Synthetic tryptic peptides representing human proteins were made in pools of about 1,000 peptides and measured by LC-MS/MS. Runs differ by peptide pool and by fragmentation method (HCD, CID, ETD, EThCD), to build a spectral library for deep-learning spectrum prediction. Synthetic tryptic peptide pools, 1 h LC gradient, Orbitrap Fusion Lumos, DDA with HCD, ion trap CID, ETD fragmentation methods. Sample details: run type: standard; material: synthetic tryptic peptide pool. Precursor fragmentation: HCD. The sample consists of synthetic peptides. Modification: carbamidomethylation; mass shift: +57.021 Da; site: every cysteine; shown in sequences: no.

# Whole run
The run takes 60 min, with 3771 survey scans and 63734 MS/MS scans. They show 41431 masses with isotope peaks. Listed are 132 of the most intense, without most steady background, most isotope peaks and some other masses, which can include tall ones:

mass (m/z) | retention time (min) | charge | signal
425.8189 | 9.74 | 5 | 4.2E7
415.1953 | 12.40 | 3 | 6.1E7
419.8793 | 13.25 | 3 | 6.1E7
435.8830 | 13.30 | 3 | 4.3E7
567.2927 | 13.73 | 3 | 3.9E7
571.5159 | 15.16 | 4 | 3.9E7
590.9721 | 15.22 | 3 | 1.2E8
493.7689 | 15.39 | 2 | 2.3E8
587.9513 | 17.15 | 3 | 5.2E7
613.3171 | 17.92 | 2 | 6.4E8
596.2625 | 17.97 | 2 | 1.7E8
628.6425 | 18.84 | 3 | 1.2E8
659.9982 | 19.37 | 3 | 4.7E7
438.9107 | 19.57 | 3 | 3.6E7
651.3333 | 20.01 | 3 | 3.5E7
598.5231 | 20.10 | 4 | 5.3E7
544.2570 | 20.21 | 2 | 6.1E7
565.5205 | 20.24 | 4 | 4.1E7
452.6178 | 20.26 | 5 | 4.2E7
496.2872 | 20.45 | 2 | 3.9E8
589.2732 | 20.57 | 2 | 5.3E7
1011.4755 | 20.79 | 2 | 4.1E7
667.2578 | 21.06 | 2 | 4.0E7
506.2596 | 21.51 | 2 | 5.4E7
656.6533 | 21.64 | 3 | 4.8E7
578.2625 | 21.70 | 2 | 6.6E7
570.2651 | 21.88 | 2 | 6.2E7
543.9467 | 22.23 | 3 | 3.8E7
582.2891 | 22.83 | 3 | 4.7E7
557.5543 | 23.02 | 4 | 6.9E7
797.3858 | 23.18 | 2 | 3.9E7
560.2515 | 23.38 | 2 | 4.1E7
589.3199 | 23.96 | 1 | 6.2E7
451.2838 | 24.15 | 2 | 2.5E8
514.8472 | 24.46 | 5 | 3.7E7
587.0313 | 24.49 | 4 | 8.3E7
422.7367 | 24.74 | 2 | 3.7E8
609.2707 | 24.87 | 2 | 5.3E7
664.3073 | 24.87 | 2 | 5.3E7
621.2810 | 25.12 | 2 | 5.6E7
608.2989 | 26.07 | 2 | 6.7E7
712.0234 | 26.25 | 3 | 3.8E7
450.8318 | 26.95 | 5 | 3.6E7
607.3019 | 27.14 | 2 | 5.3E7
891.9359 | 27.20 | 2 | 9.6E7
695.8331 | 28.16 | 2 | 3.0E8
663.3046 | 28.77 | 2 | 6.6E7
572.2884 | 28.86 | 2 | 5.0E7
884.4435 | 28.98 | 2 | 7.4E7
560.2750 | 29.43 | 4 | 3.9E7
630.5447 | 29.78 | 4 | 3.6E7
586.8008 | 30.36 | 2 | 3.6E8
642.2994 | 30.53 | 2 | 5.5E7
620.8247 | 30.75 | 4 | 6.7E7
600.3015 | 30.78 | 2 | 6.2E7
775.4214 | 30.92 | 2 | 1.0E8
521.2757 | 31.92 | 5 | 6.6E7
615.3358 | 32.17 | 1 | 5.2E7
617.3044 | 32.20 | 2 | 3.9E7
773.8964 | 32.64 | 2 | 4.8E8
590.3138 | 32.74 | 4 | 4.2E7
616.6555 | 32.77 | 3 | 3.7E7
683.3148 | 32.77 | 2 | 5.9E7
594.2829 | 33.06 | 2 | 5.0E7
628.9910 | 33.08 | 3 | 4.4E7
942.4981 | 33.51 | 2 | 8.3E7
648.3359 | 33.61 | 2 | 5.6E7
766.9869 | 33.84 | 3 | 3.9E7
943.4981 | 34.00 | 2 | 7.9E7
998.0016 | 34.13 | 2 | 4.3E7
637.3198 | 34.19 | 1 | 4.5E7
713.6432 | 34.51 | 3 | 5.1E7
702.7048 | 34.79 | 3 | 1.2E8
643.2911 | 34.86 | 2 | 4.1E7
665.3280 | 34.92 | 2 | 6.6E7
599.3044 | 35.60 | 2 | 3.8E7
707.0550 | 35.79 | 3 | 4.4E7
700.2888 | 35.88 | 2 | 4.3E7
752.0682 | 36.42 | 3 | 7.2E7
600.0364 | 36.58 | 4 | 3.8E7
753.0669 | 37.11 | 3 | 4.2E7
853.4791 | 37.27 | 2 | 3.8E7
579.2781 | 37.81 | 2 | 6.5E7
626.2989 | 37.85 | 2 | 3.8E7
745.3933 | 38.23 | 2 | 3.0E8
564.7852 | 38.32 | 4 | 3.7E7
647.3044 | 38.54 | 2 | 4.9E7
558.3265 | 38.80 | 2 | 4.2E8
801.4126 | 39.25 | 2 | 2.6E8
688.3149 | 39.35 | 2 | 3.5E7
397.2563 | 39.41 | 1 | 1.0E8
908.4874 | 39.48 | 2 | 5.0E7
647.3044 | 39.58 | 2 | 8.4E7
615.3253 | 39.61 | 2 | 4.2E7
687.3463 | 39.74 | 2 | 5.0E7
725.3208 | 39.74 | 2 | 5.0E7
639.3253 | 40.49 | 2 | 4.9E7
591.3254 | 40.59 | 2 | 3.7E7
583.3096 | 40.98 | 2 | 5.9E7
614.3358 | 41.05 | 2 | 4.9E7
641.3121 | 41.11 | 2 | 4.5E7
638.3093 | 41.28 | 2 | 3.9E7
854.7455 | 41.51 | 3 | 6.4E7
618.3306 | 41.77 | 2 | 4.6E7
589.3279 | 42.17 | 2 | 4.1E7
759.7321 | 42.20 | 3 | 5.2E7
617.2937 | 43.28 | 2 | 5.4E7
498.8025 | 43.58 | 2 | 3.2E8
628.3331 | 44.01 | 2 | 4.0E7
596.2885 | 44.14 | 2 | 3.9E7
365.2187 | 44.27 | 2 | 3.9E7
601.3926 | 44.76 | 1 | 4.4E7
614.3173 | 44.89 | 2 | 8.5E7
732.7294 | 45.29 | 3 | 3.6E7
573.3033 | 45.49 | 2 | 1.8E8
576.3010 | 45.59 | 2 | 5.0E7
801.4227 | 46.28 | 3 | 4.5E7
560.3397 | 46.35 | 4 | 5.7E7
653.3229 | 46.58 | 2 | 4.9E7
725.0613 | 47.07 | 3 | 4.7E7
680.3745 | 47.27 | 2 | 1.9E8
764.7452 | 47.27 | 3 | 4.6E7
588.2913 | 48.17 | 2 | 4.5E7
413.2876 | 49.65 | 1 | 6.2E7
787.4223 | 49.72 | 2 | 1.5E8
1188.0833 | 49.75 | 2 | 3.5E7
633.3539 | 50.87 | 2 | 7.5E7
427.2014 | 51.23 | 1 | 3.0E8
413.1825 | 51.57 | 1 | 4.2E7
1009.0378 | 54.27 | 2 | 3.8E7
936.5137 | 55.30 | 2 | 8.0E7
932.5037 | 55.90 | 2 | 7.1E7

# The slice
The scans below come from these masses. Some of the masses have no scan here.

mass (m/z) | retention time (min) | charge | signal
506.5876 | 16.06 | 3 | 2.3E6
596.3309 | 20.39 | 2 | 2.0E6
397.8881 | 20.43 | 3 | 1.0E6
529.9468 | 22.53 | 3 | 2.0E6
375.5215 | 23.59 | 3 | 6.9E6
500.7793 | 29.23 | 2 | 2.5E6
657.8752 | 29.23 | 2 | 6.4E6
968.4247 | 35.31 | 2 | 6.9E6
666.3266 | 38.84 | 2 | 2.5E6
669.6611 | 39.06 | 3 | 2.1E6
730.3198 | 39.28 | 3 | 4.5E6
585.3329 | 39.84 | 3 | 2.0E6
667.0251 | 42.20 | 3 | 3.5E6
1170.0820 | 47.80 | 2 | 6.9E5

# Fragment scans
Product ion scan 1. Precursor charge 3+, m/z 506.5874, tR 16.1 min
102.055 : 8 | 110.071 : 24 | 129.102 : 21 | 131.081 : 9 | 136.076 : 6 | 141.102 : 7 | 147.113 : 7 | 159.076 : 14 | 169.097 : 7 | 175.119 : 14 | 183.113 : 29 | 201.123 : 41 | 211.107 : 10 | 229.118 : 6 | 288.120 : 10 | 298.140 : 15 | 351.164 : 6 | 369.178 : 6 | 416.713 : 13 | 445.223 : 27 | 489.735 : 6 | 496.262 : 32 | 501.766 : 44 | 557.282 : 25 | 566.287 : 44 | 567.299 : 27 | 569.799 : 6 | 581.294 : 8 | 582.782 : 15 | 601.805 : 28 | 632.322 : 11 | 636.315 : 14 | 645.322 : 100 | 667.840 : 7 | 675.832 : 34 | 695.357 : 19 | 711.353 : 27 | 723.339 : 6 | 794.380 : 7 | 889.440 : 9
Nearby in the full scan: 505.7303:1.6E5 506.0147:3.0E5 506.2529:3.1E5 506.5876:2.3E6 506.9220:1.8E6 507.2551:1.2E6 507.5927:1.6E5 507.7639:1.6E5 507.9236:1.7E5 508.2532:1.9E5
Sequence: EVSAELGHQAPSHR - 0.99
Peak assignments:
- a1, 102.06
- imm(H), 110.07
- internal-SA-CO, 131.08
- internal-AP-CO, 141.10
- internal-SA, 159.08
- internal-AP, 169.10
- y1, 175.12
- a2, 201.12
- b2-H2O, 211.11
- b2, 229.12
- internal-SAE, 288.12
- b3-H2O, 298.14
- b4-H2O, 369.18
- y7^2, 416.71
- y8^2, 445.22
- y4, 496.26
- y9^2, 501.77
- y10-H2O^2, 557.28
- y10^2, 566.29
- y5, 567.30
- y11^2, 601.81
- y12-H2O^2, 636.32
- y12^2, 645.32
- y6, 695.36
- y8, 889.44

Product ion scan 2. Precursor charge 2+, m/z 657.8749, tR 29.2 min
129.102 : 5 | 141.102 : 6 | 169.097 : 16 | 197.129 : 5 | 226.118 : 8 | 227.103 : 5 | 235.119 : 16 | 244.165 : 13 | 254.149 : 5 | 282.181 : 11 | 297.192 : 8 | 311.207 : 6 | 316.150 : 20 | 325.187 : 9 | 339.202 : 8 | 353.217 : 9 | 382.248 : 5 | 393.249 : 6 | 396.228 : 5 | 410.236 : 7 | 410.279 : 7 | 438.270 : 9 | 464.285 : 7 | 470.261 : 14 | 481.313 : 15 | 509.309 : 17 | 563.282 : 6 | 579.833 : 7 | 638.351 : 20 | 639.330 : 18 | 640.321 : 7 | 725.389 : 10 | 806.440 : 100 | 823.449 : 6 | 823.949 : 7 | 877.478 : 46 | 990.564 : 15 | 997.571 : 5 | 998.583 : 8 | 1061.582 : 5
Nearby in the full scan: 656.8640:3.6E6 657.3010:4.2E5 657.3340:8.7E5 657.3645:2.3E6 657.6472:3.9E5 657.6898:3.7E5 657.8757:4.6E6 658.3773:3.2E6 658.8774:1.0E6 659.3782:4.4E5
Sequence: VGPALAPAPAPEPK - 0.99
Peak assignments:
- a2, 129.10
- internal-PA-CO, 141.10
- internal-PA, 169.10
- internal-GPA, 226.12
- internal-PE, 227.10
- y2, 244.17
- b3, 254.15
- internal-PAL, 282.18
- a4, 297.19
- b4, 325.19
- internal-GPAL, 339.20
- internal-PALA, 353.22
- a5, 410.28
- b5, 438.27
- y4, 470.26
- a6, 481.31
- b6, 509.31
- internal-PAPAPE, 563.28
- y12^2, 579.83
- y6, 638.35
- y8, 806.44
- y9, 877.48
- y10, 990.56

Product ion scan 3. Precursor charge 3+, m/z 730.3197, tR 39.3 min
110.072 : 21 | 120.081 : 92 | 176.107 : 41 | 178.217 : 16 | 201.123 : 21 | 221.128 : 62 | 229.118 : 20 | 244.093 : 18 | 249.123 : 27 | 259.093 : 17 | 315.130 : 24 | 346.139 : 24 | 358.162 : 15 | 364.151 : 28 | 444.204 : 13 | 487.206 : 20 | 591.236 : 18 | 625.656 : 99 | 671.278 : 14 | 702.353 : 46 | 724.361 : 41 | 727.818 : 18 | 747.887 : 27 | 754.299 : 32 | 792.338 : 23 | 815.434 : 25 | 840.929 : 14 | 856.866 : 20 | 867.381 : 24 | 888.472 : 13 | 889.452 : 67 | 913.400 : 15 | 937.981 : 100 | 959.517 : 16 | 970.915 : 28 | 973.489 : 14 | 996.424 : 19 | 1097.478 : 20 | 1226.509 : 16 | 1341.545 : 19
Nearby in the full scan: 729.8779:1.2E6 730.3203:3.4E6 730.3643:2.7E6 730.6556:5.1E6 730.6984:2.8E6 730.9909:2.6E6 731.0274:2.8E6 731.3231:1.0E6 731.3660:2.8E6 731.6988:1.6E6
Sequence: FTDLEELDETELYM[Oxidation]CHK - 0.99
Peak assignments:
- imm(H), 110.07
- imm(F), 120.08
- internal-DL-CO, 201.12
- a2, 221.13
- internal-DL, 229.12
- b2, 249.12
- internal-EE, 259.09
- b3-H2O, 346.14
- internal-DLE, 358.16
- b3, 364.15
- y3, 444.20
- internal-DLEE, 487.21
- y4, 591.24
- y10^2, 671.28
- y11^2, 727.82
- y5, 754.30
- y12^2, 792.34
- y13^2, 856.87
- y6, 867.38
- y14^2, 913.40
- y15^2, 970.92
- y7, 996.42
- y8, 1097.48
- y9, 1226.51
- y10, 1341.55

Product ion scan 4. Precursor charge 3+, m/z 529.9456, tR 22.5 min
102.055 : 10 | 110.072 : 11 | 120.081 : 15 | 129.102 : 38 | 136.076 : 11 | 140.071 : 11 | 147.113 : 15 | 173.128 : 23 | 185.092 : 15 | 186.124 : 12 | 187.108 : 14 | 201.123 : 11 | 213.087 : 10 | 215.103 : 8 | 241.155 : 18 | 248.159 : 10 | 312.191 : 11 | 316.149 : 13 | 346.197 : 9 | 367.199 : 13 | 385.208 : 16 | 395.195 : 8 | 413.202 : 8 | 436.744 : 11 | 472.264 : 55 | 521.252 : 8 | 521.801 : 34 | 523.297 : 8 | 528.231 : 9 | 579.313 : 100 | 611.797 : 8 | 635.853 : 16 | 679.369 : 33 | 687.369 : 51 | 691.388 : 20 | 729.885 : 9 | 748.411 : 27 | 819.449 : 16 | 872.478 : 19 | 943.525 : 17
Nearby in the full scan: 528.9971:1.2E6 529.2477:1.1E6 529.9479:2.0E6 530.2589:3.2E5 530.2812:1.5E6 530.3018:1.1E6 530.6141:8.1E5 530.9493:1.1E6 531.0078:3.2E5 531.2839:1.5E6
Sequence: ETSIDVAGKPNEVTK - 0.99
Peak assignments:
- a1, 102.06
- y1-H2O, 129.10
- y1, 147.11
- internal-SI-CO, 173.13
- internal-GK, 186.12
- internal-DV-CO, 187.11
- internal-SI, 201.12
- b2-H2O, 213.09
- internal-DV, 215.10
- y2, 248.16
- internal-SID, 316.15
- b4-H2O, 413.20
- y8^2, 436.74
- y9^2, 472.26
- y10^2, 521.80
- b5-H2O, 528.23
- y11^2, 579.31
- y12^2, 635.85
- y13^2, 679.37
- y6, 687.37
- y14^2, 729.89
- y8, 872.48
- y9, 943.53

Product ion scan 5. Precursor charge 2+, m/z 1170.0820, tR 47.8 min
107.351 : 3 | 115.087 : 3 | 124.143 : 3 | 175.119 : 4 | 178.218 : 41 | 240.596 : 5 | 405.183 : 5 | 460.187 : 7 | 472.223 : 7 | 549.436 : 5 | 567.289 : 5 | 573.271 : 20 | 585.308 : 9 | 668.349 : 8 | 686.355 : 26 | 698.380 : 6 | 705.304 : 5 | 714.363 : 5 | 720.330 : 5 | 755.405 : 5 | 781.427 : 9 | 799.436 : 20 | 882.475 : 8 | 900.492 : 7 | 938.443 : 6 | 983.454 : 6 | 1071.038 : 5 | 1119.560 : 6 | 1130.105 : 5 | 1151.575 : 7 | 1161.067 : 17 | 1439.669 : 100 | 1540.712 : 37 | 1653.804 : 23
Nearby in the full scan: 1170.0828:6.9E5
Sequence: TPTCLLLTPEGAFHSFGYTAR - 0.99
Peak assignments:
- y1, 175.12
- internal-EGAF, 405.18
- b4, 460.19
- internal-PTCL, 472.22
- y5, 567.29
- b5, 573.27
- internal-PTCLL, 585.31
- b6-H2O, 668.35
- b6, 686.36
- y6, 714.36
- y13^2, 720.33
- b7-H2O, 781.43
- b7, 799.44
- b8-H2O, 882.48
- b8, 900.49
- y8, 938.44
- y19^2, 1071.04
- y20^2, 1119.56
- precursor-H2O^2, 1161.07
- y13, 1439.67
- y14, 1540.71
- y15, 1653.80

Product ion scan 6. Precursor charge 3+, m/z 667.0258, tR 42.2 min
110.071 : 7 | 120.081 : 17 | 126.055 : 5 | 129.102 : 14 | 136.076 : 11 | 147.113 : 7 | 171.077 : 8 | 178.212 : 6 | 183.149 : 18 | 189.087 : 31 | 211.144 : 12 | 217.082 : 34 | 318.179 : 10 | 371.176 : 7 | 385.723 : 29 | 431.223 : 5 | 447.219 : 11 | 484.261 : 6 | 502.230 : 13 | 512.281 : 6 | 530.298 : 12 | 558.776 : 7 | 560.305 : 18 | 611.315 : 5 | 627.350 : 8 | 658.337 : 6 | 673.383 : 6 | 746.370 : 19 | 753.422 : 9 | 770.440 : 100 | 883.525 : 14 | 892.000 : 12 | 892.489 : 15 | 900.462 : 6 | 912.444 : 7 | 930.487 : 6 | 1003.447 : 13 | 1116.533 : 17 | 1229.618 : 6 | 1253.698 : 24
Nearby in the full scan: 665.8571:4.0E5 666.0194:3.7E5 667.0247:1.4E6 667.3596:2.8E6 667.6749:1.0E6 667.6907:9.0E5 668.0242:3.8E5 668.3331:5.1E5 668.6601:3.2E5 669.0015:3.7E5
Sequence: SEGSASKVPCILPIIENGK - 0.99
Peak assignments:
- y1-H2O, 129.10
- y1, 147.11
- internal-LP-CO, 183.15
- a2, 189.09
- internal-LP, 211.14
- b2, 217.08
- y3, 318.18
- internal-PCI, 371.18
- y7^2, 385.72
- y4, 447.22
- internal-PCIL, 484.26
- b10^2, 502.23
- b11^2, 558.78
- y5, 560.31
- y11^2, 627.35
- y6, 673.38
- b8, 746.37
- y7-NH3, 753.42
- y7, 770.44
- y8, 883.53
- y17^2, 892.00
- y17^2 isotope, 892.49
- b10, 1003.45
- b11, 1116.53
- b12, 1229.62
- y11, 1253.70

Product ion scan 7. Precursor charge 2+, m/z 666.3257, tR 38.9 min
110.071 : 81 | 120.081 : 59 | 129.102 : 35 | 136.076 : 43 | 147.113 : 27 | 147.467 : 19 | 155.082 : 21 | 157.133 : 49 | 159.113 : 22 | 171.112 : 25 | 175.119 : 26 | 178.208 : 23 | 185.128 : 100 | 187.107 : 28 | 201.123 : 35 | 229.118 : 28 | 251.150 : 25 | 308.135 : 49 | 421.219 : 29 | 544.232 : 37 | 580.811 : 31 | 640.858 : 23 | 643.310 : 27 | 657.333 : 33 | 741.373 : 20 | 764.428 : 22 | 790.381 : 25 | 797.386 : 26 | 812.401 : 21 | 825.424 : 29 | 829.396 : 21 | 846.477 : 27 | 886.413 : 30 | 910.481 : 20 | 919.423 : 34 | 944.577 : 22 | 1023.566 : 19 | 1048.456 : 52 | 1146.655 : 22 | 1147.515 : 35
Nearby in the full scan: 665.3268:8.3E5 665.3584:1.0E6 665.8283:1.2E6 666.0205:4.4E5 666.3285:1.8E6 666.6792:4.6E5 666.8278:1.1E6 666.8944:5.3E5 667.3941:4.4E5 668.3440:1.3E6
Sequence: LAVEEFVHATSE - 0.90; else LAVEEDDGQLSR - 0.05
Peak assignments for the first candidate:
- imm(H), 110.07
- imm(F), 120.08
- a2, 157.13
- internal-AV, 171.11
- b2, 185.13
- internal-VE-CO, 201.12
- internal-VE, 229.12
- y5, 544.23
- y6, 643.31
- precursor-H2O^2, 657.33
- y7, 790.38
- y8, 919.42
- y9, 1048.46
- y10, 1147.52

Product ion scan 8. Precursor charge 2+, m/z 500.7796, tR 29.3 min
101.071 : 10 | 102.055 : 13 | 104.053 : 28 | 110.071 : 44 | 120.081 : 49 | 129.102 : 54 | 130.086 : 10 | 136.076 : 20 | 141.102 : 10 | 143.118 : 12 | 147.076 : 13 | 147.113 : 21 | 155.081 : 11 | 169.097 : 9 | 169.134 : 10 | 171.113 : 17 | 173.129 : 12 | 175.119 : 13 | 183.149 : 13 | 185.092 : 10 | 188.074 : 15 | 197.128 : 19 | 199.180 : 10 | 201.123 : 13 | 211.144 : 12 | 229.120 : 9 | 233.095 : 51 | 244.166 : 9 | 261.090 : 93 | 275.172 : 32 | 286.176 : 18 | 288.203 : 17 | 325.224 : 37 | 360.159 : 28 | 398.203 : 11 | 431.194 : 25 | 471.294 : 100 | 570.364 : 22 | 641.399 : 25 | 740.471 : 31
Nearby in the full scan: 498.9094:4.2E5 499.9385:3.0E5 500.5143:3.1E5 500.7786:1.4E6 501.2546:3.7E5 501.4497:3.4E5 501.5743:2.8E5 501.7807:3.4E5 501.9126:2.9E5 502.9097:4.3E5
Sequence: MEVAVPVKQ - 0.99
Peak assignments:
- imm(Q), 101.07
- imm(E), 102.06
- imm(M), 104.05
- internal-VA-CO, 143.12
- y1, 147.08
- internal-VP-CO, 169.13
- internal-VA, 171.11
- internal-VP, 197.13
- internal-EV-CO, 201.12
- internal-EV, 229.12
- a2, 233.10
- b2, 261.09
- y2, 275.17
- internal-PVK, 325.22
- b3, 360.16
- b4, 431.19
- y4, 471.29
- y5, 570.36
- y6, 641.40
- y7, 740.47

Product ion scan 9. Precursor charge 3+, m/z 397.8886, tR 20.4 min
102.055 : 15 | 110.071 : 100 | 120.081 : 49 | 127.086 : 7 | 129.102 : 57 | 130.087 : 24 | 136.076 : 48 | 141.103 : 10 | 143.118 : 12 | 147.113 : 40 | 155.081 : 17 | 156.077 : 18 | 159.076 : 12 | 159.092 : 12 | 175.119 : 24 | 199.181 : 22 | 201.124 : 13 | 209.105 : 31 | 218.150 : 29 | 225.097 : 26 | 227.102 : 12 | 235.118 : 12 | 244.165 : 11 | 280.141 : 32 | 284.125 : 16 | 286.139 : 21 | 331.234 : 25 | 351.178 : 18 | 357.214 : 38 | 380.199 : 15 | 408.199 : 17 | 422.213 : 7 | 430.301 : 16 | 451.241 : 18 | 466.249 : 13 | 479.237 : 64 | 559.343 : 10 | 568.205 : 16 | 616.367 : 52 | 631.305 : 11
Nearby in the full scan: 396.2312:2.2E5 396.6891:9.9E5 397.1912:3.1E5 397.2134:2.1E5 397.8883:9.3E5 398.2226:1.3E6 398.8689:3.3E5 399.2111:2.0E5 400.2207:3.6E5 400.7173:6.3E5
Sequence: AHAAAGPGEVLAK - 0.99
Peak assignments:
- imm(E), 102.06
- imm(H), 110.07
- internal-GP-CO, 127.09
- y1-H2O, 129.10
- y1-NH3, 130.09
- y1, 147.11
- internal-GP, 155.08
- y2-NH3, 201.12
- b2, 209.11
- y2, 218.15
- b3, 280.14
- internal-PGE, 284.13
- internal-GEV, 286.14
- y3, 331.23
- b4, 351.18
- y7^2, 357.21
- b5, 422.21
- y4, 430.30
- a6, 451.24
- b6, 479.24
- y5, 559.34
- y6, 616.37

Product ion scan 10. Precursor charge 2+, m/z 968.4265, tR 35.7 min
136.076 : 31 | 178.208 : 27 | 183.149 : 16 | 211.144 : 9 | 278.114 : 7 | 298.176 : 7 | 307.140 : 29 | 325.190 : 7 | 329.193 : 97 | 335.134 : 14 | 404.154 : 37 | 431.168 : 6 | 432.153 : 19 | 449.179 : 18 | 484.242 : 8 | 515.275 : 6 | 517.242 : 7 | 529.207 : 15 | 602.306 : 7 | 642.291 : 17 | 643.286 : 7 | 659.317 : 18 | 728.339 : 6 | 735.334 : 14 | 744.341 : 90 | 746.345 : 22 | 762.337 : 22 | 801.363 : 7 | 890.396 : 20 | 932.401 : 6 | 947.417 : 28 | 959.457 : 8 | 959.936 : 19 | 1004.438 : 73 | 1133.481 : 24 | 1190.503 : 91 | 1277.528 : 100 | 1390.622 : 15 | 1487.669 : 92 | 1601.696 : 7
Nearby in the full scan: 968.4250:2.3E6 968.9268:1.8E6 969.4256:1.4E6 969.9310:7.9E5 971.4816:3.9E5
Sequence: GGGYNPLSGEGGGACSWRPG - 0.98
Peak assignments:
- imm(Y), 136.08
- internal-PL-CO, 183.15
- internal-PL, 211.14
- internal-YN, 278.11
- internal-PLS, 298.18
- a4, 307.14
- internal-NPL, 325.19
- y3, 329.19
- b4, 335.13
- b5-H2O, 431.17
- b5-NH3, 432.15
- b5, 449.18
- internal-PLSGE, 484.24
- y4, 515.28
- b6-NH3, 529.21
- y5, 602.31
- b7-NH3, 642.29
- b7-NH3 isotope, 643.29
- b7, 659.32
- b8-H2O, 728.34
- y15-H2O^2, 735.33
- y15^2, 744.34
- b8, 746.35
- y6, 762.34
- y16^2, 801.36
- y8, 890.40
- y9, 947.42
- y10, 1004.44
- y11, 1133.48
- y12, 1190.50
- y13, 1277.53
- y14, 1390.62
- y15, 1487.67

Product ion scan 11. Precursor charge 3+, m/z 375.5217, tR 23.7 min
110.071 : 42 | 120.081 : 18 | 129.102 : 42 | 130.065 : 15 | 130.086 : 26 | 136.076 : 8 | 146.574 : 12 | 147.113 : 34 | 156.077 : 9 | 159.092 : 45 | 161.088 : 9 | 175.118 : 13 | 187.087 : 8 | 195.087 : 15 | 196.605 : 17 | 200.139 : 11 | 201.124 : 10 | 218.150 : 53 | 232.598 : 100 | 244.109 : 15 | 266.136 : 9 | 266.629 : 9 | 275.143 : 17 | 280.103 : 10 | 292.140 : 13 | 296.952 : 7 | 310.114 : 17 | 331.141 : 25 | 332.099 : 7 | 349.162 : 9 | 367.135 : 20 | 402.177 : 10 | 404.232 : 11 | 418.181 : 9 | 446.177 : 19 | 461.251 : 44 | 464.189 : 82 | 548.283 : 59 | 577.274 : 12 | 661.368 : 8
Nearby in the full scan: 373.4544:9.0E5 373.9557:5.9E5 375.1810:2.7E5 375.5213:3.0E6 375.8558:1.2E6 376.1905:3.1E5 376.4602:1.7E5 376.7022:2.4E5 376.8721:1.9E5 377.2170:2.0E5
Sequence: PGHGDLSGWAK - 0.99
Peak assignments:
- imm(H), 110.07
- y1-H2O, 129.10
- y1-NH3, 130.09
- b3^2, 146.57
- y1, 147.11
- imm(W), 159.09
- internal-GH, 195.09
- y2-H2O, 200.14
- y2-NH3, 201.12
- y2, 218.15
- b5^2, 232.60
- internal-GW, 244.11
- b3, 292.14
- internal-HGD, 310.11
- internal-SGW, 331.14
- b4, 349.16
- internal-GHGD, 367.14
- internal-SGWA, 402.18
- y3, 404.23
- b5-H2O, 446.18
- y4, 461.25
- b5, 464.19
- y5, 548.28
- b6, 577.27
- y6, 661.37

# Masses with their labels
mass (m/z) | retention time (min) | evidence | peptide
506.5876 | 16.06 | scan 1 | EVSAELGHQAPSHR
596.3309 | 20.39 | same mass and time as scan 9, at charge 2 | AHAAAGPGEVLAK
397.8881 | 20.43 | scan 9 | AHAAAGPGEVLAK
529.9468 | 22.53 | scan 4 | ETSIDVAGKPNEVTK
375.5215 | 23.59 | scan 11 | PGHGDLSGWAK
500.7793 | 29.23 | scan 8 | MEVAVPVKQ
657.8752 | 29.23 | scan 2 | VGPALAPAPAPEPK
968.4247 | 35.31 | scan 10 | GGGYNPLSGEGGGACSWRPG
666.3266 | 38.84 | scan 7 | LAVEEFVHATSE
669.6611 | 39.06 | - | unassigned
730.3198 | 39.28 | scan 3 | FTDLEELDETELYM[Oxidation]CHK
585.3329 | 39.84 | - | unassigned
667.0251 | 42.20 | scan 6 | SEGSASKVPCILPIIENGK
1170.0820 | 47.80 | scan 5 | TPTCLLLTPEGAFHSFGYTAR